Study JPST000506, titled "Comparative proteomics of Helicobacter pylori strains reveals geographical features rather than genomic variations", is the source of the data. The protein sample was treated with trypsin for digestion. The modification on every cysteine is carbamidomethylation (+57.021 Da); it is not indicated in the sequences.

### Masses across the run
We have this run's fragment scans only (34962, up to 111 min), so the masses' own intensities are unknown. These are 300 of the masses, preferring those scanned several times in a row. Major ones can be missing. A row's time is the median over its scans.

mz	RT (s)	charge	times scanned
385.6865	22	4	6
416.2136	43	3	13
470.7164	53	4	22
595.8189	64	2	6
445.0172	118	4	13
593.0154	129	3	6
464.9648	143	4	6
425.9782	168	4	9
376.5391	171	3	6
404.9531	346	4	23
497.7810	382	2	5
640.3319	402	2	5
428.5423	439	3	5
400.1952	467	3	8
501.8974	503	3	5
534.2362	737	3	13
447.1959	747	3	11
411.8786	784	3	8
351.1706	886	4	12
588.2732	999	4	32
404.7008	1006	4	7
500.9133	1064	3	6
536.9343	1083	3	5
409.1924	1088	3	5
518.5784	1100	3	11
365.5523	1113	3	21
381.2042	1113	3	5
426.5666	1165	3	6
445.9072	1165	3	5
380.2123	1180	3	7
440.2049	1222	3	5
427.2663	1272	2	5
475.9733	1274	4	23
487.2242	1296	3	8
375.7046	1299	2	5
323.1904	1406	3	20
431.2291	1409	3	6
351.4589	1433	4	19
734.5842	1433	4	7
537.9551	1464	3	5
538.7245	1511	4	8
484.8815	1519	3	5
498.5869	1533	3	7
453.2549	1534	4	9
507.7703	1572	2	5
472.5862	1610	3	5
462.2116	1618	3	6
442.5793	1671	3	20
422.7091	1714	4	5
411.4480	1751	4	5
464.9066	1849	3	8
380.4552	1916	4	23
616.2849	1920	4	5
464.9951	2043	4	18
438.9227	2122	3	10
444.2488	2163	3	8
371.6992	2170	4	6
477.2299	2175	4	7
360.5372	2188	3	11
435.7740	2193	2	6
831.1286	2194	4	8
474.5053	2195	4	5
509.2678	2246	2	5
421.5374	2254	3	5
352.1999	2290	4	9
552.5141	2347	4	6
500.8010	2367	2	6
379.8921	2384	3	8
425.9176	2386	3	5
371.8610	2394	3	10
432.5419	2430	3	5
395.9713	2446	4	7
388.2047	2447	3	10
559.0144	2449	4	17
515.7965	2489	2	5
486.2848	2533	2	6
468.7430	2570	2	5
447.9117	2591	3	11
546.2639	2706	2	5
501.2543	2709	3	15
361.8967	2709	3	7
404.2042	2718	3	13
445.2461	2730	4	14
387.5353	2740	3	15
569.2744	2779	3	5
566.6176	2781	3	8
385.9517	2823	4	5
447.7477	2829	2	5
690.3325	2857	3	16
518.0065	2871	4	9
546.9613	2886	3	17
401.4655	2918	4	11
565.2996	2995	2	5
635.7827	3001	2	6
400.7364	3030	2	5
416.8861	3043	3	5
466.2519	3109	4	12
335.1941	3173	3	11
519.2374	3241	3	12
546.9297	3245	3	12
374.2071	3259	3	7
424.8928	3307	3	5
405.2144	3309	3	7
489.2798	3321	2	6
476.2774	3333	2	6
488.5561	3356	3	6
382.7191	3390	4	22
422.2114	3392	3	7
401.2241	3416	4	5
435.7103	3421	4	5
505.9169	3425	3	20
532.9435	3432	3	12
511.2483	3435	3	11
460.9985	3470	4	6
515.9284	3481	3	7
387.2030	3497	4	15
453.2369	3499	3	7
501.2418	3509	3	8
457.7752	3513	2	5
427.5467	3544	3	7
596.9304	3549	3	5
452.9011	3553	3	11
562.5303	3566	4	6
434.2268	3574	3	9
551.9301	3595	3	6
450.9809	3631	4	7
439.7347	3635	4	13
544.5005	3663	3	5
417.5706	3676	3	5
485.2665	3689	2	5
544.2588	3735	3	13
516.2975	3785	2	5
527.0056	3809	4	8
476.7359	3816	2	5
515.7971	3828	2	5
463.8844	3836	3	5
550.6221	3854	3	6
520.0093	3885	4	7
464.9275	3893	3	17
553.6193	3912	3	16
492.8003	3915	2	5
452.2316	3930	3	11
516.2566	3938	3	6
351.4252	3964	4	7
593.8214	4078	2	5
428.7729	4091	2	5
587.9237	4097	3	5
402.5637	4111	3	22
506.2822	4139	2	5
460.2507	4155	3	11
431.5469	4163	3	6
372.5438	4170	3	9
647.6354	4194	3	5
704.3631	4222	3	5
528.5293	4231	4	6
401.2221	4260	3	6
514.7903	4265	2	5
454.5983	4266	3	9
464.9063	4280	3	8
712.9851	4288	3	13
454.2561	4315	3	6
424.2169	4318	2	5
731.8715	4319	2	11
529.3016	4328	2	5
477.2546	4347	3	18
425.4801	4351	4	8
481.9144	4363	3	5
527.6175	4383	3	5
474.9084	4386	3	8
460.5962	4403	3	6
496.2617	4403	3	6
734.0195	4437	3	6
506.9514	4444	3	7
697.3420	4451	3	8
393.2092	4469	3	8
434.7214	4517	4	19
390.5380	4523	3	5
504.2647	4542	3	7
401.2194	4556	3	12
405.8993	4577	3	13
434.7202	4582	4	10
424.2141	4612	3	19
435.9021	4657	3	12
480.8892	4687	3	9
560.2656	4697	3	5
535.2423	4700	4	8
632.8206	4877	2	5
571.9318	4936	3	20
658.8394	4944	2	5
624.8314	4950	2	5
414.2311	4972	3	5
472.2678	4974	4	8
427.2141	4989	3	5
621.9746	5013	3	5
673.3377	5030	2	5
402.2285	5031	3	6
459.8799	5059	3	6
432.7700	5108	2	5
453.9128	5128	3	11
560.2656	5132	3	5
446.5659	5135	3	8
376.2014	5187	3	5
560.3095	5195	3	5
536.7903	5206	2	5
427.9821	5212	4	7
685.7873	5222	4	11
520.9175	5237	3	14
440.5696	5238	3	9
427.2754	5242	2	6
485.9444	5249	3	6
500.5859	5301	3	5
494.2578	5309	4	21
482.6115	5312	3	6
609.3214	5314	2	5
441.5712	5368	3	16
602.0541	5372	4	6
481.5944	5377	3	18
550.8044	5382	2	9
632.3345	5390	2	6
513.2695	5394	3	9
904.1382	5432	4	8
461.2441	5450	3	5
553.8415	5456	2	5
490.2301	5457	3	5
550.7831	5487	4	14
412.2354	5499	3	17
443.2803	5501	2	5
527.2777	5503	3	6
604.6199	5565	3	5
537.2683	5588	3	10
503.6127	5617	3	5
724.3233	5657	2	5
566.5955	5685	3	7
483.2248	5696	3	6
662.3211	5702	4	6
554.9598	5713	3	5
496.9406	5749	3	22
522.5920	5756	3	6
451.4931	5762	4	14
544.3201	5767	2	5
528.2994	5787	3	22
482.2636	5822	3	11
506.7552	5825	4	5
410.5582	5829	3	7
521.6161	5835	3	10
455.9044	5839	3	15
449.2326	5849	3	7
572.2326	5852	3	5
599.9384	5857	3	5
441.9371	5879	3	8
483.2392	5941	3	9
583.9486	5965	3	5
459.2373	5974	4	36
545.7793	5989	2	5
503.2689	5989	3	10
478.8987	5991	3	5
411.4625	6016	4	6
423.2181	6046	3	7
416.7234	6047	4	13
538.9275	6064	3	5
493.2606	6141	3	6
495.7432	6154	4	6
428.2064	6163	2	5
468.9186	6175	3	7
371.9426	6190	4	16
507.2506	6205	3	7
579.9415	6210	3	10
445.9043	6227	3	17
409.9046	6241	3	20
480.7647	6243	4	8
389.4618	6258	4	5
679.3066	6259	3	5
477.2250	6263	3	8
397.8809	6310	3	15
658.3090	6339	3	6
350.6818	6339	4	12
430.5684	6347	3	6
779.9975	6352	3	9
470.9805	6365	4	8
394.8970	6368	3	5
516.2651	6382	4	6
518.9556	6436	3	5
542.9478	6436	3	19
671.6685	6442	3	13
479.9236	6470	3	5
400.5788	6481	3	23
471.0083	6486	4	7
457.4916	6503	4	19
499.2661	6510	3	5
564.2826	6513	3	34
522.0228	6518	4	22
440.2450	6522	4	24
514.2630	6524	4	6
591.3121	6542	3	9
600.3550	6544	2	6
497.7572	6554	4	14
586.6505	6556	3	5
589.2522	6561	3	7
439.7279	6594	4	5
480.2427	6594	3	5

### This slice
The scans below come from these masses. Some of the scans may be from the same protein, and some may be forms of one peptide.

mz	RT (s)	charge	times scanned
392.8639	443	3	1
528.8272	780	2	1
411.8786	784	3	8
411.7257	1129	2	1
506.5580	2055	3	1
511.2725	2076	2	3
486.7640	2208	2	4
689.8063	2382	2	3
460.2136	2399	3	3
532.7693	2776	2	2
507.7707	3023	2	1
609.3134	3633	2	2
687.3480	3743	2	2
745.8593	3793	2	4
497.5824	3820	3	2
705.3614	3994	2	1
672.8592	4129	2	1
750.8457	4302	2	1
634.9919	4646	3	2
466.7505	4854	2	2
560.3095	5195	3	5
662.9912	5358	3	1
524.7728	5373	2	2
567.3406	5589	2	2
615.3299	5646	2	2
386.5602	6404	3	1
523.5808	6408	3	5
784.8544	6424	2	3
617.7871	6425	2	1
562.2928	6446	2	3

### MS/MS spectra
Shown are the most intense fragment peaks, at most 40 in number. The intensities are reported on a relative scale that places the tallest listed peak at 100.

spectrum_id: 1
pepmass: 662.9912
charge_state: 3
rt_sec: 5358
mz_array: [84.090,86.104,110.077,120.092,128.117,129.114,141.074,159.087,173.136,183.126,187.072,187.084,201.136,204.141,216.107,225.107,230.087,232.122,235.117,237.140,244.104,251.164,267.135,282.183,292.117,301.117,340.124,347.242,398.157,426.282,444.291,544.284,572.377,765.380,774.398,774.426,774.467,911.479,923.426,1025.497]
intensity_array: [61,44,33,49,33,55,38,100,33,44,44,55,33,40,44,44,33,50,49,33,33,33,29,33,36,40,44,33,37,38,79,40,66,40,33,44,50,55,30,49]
Rank 1: DANDFSQNALHSDKPSLK, 0.90
Source protein: Flagellar hook-associated protein FlgL (flgL, A0A7K1NYG8)
Peak assignments: 572.38 (y5), 911.48 (y8), 187.07 (b2), 774.43 (y7), 301.12 (b3)

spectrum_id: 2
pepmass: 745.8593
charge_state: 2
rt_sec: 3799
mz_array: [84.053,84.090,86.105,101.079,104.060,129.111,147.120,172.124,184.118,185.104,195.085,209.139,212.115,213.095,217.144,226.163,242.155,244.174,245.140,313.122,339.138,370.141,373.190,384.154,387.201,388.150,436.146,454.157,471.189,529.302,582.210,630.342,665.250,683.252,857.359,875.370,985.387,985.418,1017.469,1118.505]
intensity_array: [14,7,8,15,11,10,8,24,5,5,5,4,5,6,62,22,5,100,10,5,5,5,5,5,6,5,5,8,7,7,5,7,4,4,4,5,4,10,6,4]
Rank 1: MLQTGDNTTGLDPK, 0.90
Source protein: Uncharacterized protein (HG562_05715, A0AAE7TRD6)
Peak assignments: 630.34 (y6), 529.30 (y5), 1017.47 (y10), 373.19 (b3)

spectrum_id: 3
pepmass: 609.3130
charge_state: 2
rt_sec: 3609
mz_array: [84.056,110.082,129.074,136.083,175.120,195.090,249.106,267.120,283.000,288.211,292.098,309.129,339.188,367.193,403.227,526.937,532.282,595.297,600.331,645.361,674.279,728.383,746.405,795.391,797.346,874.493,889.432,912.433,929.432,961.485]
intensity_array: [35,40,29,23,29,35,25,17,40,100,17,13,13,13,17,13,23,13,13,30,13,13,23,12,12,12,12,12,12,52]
Rank 1: QQSQTLEDLR, 0.99
Source protein: Tetratricopeptide repeat protein (B0X64_03380, A0A2A6UWK5)
Peak assignments: 961.49 (y8), 645.36 (y5), 175.12 (y1), 532.28 (y4), 746.41 (y6), 403.23 (y3), 728.38 (y6-H2O)

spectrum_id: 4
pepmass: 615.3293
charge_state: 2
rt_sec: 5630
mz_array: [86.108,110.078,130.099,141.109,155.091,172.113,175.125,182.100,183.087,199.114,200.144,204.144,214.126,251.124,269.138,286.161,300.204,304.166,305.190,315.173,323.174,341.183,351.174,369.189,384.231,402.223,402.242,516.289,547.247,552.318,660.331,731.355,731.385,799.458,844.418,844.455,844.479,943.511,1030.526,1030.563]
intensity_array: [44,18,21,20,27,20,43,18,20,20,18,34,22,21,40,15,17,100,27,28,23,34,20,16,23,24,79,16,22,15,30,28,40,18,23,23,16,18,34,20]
Rank 1: QASVLALQDER, 0.95
Source protein: a variant or close relative of DUF2130 domain-containing protein (HG562_05560, A0AAE7TRG5)
Peak assignments: 304.17 (y2), 660.33 (y5), 731.36 (y6), 844.46 (y7), 547.25 (y4), 1030.56 (y9), 943.51 (y8), 552.32 (b6-H2O)

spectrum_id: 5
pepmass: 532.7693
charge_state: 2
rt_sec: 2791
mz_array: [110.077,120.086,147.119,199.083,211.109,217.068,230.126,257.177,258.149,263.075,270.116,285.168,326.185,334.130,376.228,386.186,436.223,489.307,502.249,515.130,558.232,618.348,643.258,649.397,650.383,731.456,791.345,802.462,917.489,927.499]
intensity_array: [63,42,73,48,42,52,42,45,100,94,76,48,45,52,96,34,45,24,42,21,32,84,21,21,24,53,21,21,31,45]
Rank 1: M(+15.99)DALEITQK, 0.99
Source protein: Succinyl-diaminopimelate desuccinylase (dapE, O25002)
Peak assignments: 258.15 (y2-NH3), 618.35 (y5), 558.23 (b5-H2O), 917.49 (y8), 489.31 (y4), 802.46 (y7)

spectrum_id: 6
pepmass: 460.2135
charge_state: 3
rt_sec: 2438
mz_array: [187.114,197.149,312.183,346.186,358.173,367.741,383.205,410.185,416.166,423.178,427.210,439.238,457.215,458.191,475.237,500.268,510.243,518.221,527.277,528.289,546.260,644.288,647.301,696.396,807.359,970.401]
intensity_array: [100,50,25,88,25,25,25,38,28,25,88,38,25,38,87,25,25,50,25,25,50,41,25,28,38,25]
Rank 1: DVPPYCTAEGNR, 0.90
Source protein: a variant or close relative of Acyl-[acyl-carrier-protein]--UDP-N-acetylglucosamine O-acyltransferase (lpxA, Q9ZJL7)
Peak assignments: 346.19 (y3), 546.26 (y5), 458.19 (y4-NH3), 970.40 (y8), 358.17 (int(PPY)), 457.22 (y4-H2O), 647.30 (y6)

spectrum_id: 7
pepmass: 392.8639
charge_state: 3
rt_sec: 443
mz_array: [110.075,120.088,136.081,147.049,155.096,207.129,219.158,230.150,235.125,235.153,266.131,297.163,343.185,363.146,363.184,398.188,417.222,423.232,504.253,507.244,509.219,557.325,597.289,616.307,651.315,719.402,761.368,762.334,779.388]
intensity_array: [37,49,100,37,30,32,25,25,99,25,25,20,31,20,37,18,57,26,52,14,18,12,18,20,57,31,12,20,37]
Rank 1: YPHQFSGGQR, 0.99
Source protein: Dipeptide transport system ATP-binding protein (dppF, A0A238GU56)
Peak assignments: 651.32 (y6), 417.22 (y4), 504.25 (y5), 779.39 (y7), 398.19 (b3), 509.22 (b4-NH3), 507.24 (y9(2+)), 761.37 (y7-H2O)

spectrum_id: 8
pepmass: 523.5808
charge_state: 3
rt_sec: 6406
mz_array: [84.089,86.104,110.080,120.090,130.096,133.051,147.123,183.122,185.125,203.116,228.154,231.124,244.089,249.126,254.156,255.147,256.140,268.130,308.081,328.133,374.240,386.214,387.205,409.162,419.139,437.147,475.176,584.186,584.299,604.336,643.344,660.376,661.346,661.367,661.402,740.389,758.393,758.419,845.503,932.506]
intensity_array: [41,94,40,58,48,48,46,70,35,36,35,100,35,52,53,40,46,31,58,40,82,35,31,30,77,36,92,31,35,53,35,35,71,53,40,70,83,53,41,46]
Rank 1: EFCM(+15.99)INPGTEGGIK, 0.90
Source protein: Acyl-[acyl-carrier-protein]--UDP-N-acetylglucosamine O-acyltransferase (lpxA, Q9ZJL7)
Peak assignments: 758.39 (y8), 374.24 (y4), 419.14 (b3-H2O), 661.35 (y7), 740.39 (y8-H2O), 604.34 (y6), 249.13 (a2), 437.15 (b3), 643.34 (y7-H2O), 584.19 (b4)

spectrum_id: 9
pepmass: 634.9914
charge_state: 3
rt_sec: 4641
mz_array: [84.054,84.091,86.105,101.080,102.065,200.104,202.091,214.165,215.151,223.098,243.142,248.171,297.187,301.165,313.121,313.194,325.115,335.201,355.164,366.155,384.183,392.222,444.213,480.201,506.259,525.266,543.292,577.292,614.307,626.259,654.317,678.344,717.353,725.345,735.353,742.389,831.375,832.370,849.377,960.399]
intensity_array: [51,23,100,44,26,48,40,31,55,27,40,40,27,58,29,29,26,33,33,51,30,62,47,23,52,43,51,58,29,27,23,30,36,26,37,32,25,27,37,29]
Rank 1: LESNVAQIAQNGTANGSTK, 0.90
Source protein: a variant or close relative of Flagellar hook-associated protein FlgL (flgL, A0A7K1NYG8)
Peak assignments: 392.22 (y4), 577.29 (y6), 506.26 (y5), 444.21 (b4), 525.27 (b5-H2O), 735.35 (y8), 717.35 (y8-H2O), 678.34 (y7), 614.31 (b6), 832.37 (y9-NH3), 725.35 (b7-NH3)

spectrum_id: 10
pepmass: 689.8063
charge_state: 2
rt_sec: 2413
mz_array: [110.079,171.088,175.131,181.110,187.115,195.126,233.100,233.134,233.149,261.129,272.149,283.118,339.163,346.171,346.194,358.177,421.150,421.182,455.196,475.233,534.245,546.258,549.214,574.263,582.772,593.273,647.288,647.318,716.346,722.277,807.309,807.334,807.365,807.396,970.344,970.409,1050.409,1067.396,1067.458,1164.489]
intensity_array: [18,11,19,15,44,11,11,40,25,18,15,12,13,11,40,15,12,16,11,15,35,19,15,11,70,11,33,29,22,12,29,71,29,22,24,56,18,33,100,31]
Rank 1: DVPPYCTAEGNR, 0.99
Source protein: a variant or close relative of Acyl-[acyl-carrier-protein]--UDP-N-acetylglucosamine O-acyltransferase (lpxA, Q9ZJL7)
Peak assignments: 1067.46 (y9), 807.33 (y7), 970.41 (y8), 1164.49 (y10), 647.32 (y6), 546.26 (y5), 358.18 (int(PPY)), 475.23 (y4), 722.28 (int(PYCTAE))

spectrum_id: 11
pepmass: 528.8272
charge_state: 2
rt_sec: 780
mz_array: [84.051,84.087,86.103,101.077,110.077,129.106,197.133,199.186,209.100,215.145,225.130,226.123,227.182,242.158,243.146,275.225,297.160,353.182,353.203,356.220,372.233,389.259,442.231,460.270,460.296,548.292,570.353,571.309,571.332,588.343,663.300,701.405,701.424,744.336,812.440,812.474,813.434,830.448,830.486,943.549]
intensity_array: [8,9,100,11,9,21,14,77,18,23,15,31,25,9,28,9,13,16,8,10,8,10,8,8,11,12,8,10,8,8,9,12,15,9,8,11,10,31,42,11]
Rank 1: IIELQANKK, 0.99
Source protein: 3-hydroxyacyl-[acyl-carrier-protein] dehydratase FabZ (fabZ, O25928)
Peak assignments: 830.49 (y7), 701.42 (y6), 460.30 (y4), 943.55 (y8), 812.47 (y7-H2O), 813.43 (y7-NH3), 356.22 (b3), 571.31 (y5-NH3), 588.34 (y5)

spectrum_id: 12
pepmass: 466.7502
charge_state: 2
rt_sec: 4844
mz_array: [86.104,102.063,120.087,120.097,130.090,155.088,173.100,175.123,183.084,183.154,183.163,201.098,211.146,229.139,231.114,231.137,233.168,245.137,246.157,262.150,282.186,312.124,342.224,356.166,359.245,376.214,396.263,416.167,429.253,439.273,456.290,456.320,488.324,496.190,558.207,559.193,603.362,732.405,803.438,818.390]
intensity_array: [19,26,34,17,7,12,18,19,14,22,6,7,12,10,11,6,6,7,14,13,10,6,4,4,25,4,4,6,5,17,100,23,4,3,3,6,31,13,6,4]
Rank 1: EAEFPIAR, 0.99
Source protein: Cell division protein FtsK (AA977_01760, A0A1A9HDA9)
Peak assignments: 456.29 (y4), 603.36 (y5), 359.25 (y3), 439.27 (y4-NH3), 246.16 (y2), 732.41 (y6), 803.44 (y7), 312.12 (b3-H2O), 429.25 (int(FPIA))

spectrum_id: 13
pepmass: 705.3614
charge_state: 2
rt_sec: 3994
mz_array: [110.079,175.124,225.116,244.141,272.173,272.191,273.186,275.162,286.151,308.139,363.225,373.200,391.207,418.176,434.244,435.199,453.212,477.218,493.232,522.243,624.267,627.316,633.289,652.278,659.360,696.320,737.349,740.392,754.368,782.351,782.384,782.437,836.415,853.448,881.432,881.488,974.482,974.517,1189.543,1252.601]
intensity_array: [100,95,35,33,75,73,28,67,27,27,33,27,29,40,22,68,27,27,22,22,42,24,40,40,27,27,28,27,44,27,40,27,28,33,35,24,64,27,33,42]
Rank 1: RYDSFIVHSER at M+1, 0.75
Source protein: Periplasmic protein (B0X41_07420, A0AB36KCC8), if the peptide is right
Peak assignments: 435.20 (b3), 1252.60 (y10), 652.28 (b5-NH3), 782.38 (b6), 418.18 (b3-NH3), 286.15 (y2-H2O), 453.21 (int(VHSE)), 740.39 (y6), 974.52 (y8), 627.32 (y5)

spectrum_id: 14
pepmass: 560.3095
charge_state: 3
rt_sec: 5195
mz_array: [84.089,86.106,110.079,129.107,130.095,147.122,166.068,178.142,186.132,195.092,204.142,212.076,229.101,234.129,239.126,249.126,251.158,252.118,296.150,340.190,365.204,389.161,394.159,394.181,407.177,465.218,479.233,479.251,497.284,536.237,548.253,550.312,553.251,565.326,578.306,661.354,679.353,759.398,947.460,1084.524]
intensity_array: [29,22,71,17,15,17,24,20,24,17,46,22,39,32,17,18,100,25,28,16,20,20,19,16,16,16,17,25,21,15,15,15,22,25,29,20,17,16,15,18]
Rank 1: LHNNVTLQGHTFIGK, 0.90
Source protein: Acyl-[acyl-carrier-protein]--UDP-N-acetylglucosamine O-acyltransferase (lpxA, Q9ZJL7)
Peak assignments: 578.31 (b5), 565.33 (y5), 661.35 (b6-H2O), 479.23 (b4), 679.35 (b6), 550.31 (a5)

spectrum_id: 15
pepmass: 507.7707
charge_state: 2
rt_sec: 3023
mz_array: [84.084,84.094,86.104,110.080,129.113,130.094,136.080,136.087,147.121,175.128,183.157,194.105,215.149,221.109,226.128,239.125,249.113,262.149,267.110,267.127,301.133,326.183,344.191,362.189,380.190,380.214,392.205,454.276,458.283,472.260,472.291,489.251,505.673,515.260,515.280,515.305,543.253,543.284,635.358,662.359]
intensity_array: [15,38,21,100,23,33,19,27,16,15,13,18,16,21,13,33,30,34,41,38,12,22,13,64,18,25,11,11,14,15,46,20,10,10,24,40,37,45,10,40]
Rank 1: HELYPLDK, 0.85
Source protein: NFACT protein RNA binding domain-containing protein (HPATCC43504_00208, A0AAD1G399)
Peak assignments: 362.19 (b3-H2O), 267.11 (b2), 543.25 (b4), 380.19 (b3), 515.26 (a4)

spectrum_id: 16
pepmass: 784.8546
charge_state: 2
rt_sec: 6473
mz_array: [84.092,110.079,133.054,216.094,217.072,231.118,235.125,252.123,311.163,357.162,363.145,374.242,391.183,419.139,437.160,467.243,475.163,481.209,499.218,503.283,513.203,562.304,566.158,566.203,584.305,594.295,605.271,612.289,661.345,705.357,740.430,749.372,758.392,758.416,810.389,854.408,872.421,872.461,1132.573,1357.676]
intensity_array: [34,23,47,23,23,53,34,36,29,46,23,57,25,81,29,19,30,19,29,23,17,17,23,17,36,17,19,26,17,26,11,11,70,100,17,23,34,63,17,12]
Rank 1: EFCM(+15.99)INPGTEGGIK, 0.90
Source protein: Acyl-[acyl-carrier-protein]--UDP-N-acetylglucosamine O-acyltransferase (lpxA, Q9ZJL7)
Peak assignments: 758.42 (y8), 419.14 (b3-H2O), 872.46 (y9), 374.24 (y4), 437.16 (b3), 499.22 (int(PGTEGG)), 503.28 (y5), 661.35 (y7), 1132.57 (y11)

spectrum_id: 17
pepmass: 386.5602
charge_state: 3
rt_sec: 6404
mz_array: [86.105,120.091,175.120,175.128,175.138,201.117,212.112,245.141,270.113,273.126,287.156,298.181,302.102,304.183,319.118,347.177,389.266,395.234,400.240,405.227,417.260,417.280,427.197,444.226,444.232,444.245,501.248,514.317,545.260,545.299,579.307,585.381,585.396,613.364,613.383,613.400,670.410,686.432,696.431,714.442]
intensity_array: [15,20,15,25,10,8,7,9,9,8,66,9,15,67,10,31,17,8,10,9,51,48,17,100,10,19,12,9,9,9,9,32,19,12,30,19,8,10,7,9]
Rank 1: FRIPVTPGDR, 0.99
Source protein: 3-hydroxyacyl-[acyl-carrier-protein] dehydratase FabZ (fabZ, O25928)
Peak assignments: 444.23 (y4), 417.26 (b3), 613.38 (b5), 427.20 (y4-NH3), 389.27 (a3), 175.12 (y1), 686.43 (a6), 400.24 (b3-NH3), 545.26 (y5), 514.32 (b4), 714.44 (b6), 696.43 (b6-H2O)

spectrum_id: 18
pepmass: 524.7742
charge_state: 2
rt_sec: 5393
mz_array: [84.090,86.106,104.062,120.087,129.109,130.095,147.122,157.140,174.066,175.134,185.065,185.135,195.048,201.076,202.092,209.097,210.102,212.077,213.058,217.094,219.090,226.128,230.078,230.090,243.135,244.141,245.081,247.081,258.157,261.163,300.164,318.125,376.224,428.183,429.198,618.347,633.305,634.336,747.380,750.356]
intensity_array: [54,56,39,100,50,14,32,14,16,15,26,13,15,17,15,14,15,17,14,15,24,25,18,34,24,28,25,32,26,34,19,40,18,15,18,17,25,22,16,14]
Rank 1: MDALEITQK, 0.90
Source protein: Succinyl-diaminopimelate desuccinylase (dapE, O25002)
Peak assignments: 376.22 (y3), 618.35 (y5)

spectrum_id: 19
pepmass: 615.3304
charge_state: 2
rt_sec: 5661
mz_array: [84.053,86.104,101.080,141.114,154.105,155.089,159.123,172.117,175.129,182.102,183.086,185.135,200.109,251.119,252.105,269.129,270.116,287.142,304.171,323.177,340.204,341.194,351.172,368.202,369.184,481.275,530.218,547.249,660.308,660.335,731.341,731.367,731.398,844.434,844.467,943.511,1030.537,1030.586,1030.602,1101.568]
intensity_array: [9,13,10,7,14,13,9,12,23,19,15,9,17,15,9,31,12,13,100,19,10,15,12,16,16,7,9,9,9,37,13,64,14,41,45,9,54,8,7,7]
Same precursor as scan 4. Recurring here: that scan's y4, y5, y6, y7 and y8.
Rank 1: QASVLALQDER, 0.99
Source protein: a variant or close relative of DUF2130 domain-containing protein (HG562_05560, A0AAE7TRG5)
Peak assignments: 731.37 (y6), 1030.54 (y9), 844.47 (y7), 660.34 (y5), 269.13 (b3-H2O), 369.18 (b4-NH3), 530.22 (y4-NH3), 943.51 (y8), 547.25 (y4), 481.28 (b5-H2O), 1101.57 (y10)

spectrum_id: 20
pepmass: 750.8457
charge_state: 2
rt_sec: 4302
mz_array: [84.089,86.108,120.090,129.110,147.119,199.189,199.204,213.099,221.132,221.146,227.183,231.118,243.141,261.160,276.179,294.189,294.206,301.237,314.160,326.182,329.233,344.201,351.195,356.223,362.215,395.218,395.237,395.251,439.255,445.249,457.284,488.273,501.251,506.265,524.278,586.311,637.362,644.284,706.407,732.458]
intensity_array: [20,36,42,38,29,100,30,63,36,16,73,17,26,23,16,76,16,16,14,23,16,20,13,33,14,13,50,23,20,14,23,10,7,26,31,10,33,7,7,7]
Rank 1: no reliable match

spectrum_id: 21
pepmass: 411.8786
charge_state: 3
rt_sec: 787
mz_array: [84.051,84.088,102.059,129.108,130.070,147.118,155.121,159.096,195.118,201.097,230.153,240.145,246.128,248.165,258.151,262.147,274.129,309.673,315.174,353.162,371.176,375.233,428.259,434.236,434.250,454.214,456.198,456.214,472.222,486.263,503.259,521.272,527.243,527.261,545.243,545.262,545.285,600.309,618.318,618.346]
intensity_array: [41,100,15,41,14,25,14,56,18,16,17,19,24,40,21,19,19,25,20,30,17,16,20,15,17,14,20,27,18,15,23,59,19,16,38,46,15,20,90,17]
Rank 1: KEESAAPSWTK, 0.99
Source protein: Outer membrane protein (F7218_01095, A0A7K1NYL6)
Peak assignments: 618.32 (y5), 521.27 (y4), 545.26 (b5), 248.17 (y2), 456.21 (b4-H2O), 503.26 (y4-H2O), 600.31 (y5-H2O), 527.24 (b5-H2O), 472.22 (int(PSWT)), 230.15 (a2), 434.24 (y3)

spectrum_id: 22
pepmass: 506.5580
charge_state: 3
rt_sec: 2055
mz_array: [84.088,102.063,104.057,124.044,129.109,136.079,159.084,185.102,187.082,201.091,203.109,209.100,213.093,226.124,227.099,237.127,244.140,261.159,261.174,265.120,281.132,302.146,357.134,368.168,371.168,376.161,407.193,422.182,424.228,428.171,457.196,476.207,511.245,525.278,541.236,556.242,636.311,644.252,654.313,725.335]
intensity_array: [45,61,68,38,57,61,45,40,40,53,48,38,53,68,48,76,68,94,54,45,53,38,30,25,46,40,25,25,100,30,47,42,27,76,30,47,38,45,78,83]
Rank 1: GETTGTDMAETYNK, 0.60
Source protein: Flagellar hook-associated protein FlgL (flgL, A0A7K1NYG8), if the peptide is right
Peak assignments: 261.16 (y2), 725.34 (y6), 654.31 (y5), 556.24 (y10-H2O(2+)), 644.25 (b7-H2O), 636.31 (y5-H2O), 428.17 (b5-H2O), 407.19 (y3-NH3)

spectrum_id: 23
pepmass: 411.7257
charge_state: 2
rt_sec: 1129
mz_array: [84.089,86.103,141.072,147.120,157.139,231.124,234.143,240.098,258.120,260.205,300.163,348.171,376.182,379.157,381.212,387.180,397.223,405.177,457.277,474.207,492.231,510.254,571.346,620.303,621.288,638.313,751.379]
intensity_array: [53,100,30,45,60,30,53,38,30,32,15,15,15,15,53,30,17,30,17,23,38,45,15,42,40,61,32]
Rank 1: ALQEFSK, 0.99
Source protein: Flagellar hook-associated protein FlgL (flgL, A0A7K1NYG8)
Peak assignments: 638.31 (y5), 234.14 (y2), 381.21 (y3), 510.25 (y4), 620.30 (y5-H2O), 621.29 (y5-NH3), 405.18 (int(QEF))

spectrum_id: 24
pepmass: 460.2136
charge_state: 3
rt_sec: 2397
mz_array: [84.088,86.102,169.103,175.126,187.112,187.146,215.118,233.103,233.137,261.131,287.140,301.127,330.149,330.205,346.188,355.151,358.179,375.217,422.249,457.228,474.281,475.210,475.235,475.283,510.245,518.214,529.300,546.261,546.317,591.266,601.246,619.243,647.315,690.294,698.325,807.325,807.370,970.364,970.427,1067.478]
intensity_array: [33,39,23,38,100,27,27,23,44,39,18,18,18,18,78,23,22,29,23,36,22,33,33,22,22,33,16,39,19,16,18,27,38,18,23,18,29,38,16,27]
Same precursor as scan 6. The peaks in common include that scan's y3, y5 and y6.
Rank 1: DVPPYCTAEGNR, 0.90
Source protein: a variant or close relative of Acyl-[acyl-carrier-protein]--UDP-N-acetylglucosamine O-acyltransferase (lpxA, Q9ZJL7)
Peak assignments: 187.11 (a2), 346.19 (y3), 546.26 (y5), 647.32 (y6), 457.23 (y4-H2O), 475.24 (y4), 1067.48 (y9), 970.43 (y8)

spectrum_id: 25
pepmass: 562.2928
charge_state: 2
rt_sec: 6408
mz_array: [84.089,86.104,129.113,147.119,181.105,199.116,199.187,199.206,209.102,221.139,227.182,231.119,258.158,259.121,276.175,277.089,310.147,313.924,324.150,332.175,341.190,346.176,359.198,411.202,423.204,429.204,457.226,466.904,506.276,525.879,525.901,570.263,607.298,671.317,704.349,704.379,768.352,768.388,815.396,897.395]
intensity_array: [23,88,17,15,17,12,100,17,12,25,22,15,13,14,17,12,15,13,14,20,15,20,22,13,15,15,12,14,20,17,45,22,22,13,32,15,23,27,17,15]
Rank 1: LLEPTFM(+15.99)EK, 0.90
Source protein: NFACT protein RNA binding domain-containing protein (HPATCC43504_00208, A0AAD1G399)
Peak assignments: 768.35 (y6), 570.26 (y4), 897.40 (y7), 671.32 (y5)

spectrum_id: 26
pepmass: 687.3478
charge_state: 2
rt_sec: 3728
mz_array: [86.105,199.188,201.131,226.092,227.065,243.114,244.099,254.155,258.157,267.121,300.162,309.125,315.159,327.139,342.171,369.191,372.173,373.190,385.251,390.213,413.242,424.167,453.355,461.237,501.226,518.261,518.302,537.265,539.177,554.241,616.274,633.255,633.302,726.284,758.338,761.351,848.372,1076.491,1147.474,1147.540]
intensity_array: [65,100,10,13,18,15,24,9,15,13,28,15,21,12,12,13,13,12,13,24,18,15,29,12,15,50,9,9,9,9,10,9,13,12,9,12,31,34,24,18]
Rank 1: IIADLSQDGANEK, 0.99
Source protein: Oxidoreductase (AA973_04290, A0A1A9HB94)
Peak assignments: 518.26 (y5), 1076.49 (y10), 848.37 (y8), 413.24 (b4), 1147.54 (y11), 501.23 (y5-NH3), 372.17 (y7-H2O(2+)), 461.24 (y4), 761.35 (y7)

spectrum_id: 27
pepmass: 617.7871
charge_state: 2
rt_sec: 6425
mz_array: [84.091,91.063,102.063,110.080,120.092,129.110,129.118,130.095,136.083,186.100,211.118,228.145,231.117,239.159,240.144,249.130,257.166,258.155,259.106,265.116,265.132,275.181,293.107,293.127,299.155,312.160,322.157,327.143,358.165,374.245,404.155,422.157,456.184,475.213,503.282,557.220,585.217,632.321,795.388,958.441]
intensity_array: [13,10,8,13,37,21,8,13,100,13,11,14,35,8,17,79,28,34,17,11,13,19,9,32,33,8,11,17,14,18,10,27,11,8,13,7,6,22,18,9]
Rank 1: EFYYEEVQK, 0.90
Source protein: COG3014 family protein (HG562_00110, A0AAE7PKV9)
Peak assignments: 632.32 (y5), 374.25 (y3), 795.39 (y6), 259.11 (b2-H2O), 503.28 (y4), 958.44 (y7)

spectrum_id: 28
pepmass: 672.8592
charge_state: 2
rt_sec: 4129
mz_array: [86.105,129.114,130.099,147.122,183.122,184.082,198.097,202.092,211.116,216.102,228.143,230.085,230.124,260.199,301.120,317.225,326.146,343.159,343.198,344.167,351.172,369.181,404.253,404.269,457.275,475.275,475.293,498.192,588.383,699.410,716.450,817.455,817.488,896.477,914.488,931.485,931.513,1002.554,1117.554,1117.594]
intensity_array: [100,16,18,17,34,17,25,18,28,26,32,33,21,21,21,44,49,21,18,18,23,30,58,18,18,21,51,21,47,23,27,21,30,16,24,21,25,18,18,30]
Rank 1: INDANTQIASGLK, 0.99
Source protein: Flagellar hook-associated protein FlgL (flgL, A0A7K1NYG8)
Peak assignments: 404.25 (y4), 475.29 (y5), 588.38 (y6), 317.23 (y3), 817.49 (y8), 1117.59 (y11), 216.10 (int(ASG)), 931.51 (y9), 914.49 (y9-NH3), 699.41 (y7-NH3), 343.16 (b3), 260.20 (y2), 343.20 (int(TQI)), 457.28 (y5-H2O), 1002.55 (y10)

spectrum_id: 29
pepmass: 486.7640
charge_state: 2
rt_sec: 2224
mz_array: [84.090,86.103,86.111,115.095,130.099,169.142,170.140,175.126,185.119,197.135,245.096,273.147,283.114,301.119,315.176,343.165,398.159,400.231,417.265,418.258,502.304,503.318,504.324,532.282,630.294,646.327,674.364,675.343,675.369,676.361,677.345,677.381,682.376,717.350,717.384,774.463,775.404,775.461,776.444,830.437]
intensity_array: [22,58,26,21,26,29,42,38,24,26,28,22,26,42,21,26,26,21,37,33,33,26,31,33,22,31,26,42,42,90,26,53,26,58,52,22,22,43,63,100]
Rank 1: AAIANDLER, 0.99
Source protein: Flagellar hook-associated protein FlgL (flgL, A0A7K1NYG8)
Peak assignments: 830.44 (y7), 717.35 (y6), 532.28 (y4), 646.33 (y5)

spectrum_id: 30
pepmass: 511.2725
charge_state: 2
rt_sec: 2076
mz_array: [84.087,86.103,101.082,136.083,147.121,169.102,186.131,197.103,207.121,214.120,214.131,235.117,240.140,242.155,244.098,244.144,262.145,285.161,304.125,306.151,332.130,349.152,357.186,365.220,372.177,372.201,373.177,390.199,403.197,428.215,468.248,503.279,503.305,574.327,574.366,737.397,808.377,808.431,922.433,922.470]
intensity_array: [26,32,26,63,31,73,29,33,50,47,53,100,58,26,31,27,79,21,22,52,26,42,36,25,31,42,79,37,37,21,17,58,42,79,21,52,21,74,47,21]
Rank 1: VNAYALQDK, 0.99
Source protein: GTP cyclohydrolase-2 (ribA, O08315)
Peak assignments: 373.18 (y3-NH3), 574.33 (y5), 262.15 (y2), 808.43 (y7), 503.28 (y4), 737.40 (y6), 214.12 (b2), 349.15 (int(NAY)), 390.20 (y3), 285.16 (b3), 428.22 (int(ALQD)), 922.47 (y8)

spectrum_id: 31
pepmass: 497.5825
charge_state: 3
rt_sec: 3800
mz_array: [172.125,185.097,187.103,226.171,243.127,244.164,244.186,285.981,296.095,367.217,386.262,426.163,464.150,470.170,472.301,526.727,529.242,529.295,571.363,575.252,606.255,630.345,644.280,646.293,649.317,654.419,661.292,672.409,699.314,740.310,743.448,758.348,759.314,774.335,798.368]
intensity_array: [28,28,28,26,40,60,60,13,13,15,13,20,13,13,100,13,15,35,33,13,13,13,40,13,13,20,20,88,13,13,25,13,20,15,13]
Rank 1: MLQTGDNTTGLDPK, 0.90
Source protein: Uncharacterized protein (HG562_05715, A0AAE7TRD6)
Peak assignments: 244.16 (y2), 529.30 (y5), 630.35 (y6), 646.29 (b6)

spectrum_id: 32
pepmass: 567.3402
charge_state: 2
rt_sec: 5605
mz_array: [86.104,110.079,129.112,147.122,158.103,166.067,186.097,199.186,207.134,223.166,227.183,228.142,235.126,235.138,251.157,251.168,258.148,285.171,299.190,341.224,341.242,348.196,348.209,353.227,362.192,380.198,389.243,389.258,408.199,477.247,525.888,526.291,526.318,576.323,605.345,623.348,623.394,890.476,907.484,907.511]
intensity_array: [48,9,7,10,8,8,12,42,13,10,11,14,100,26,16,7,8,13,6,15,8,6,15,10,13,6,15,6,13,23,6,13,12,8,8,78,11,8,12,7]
Rank 1: LLNAVPHLEK, 0.99
Source protein: Dipeptide transport system ATP-binding protein (dppF, A0A238GU56)
Peak assignments: 623.35 (y5), 199.19 (a2), 477.25 (int(PHLE)), 348.21 (int(PHL)), 341.22 (b3), 389.24 (y3), 526.29 (y4), 258.15 (y2-H2O), 605.35 (y5-H2O), 890.48 (y8-NH3), 907.51 (y8), 380.20 (int(HLE))

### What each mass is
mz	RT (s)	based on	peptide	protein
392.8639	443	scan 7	YPHQFSGGQR	dppF
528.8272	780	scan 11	IIELQANKK	fabZ
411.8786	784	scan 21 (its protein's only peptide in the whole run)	KEESAAPSWTK	Outer membrane protein (A0A7K1NYL6) (rests on one peptide)
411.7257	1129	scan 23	ALQEFSK	flgL
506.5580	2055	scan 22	GETTGTDMAETYNK (uncertain)	flgL, if the peptide is right
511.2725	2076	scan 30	VNAYALQDK	ribA
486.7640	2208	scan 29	AAIANDLER	flgL
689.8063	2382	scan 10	DVPPYCTAEGNR	a variant or close relative of lpxA
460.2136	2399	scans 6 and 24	DVPPYCTAEGNR	a variant or close relative of lpxA
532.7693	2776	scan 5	M(+15.99)DALEITQK	dapE
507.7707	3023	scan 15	HELYPLDK	NFACT protein RNA binding domain-containing protein (A0AAD1G399)
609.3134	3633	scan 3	QQSQTLEDLR	Tetratricopeptide repeat protein (A0A2A6UWK5)
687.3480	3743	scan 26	IIADLSQDGANEK	Oxidoreductase (A0A1A9HB94)
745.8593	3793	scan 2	MLQTGDNTTGLDPK	Uncharacterized protein (A0AAE7TRD6)
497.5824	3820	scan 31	MLQTGDNTTGLDPK	Uncharacterized protein (A0AAE7TRD6)
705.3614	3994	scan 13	RYDSFIVHSER at M+1 (uncertain)	Periplasmic protein (A0AB36KCC8), if the peptide is right
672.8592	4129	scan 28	INDANTQIASGLK	flgL
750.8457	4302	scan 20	no label	-
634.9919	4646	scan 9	LESNVAQIAQNGTANGSTK	a variant or close relative of flgL
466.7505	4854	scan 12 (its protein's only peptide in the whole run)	EAEFPIAR	Cell division protein FtsK (A0A1A9HDA9) (rests on one peptide)
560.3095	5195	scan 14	LHNNVTLQGHTFIGK	lpxA
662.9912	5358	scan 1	DANDFSQNALHSDKPSLK	flgL
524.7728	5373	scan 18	MDALEITQK	dapE
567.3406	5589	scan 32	LLNAVPHLEK	dppF
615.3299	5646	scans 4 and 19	QASVLALQDER	a variant or close relative of DUF2130 domain-containing protein (A0AAE7TRG5)
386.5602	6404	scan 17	FRIPVTPGDR	fabZ
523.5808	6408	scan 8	EFCM(+15.99)INPGTEGGIK	lpxA
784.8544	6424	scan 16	EFCM(+15.99)INPGTEGGIK	lpxA
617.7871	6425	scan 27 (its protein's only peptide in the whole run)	EFYYEEVQK	COG3014 family protein (A0AAE7PKV9) (rests on one peptide)
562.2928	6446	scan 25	LLEPTFM(+15.99)EK	NFACT protein RNA binding domain-containing protein (A0AAD1G399)

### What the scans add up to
- Scans 1, 9, 23, 28 and 29: 5 peptides of Flagellar hook-associated protein FlgL (flgL, A0A7K1NYG8) or of its close relatives. Scan 22 may belong here too.
- Scans 6, 8, 10, 14, 16 and 24: 3 peptides of Acyl-[acyl-carrier-protein]--UDP-N-acetylglucosamine O-acyltransferase (lpxA, Q9ZJL7) or of its close relatives.
- Scans 7 and 32: 2 peptides of Dipeptide transport system ATP-binding protein (dppF, A0A238GU56). These scans cover residues 149-158 and 252-261 of its 268 residues.
- Scans 11 and 17: 2 peptides of 3-hydroxyacyl-[acyl-carrier-protein] dehydratase FabZ (fabZ, O25928). These scans cover residues 33-41 and 109-118 of its 159 residues.
- Scans 15 and 25: 2 peptides of NFACT protein RNA binding domain-containing protein (HPATCC43504_00208, A0AAD1G399). These scans cover residues 174-182 and 334-341 of its 350 residues.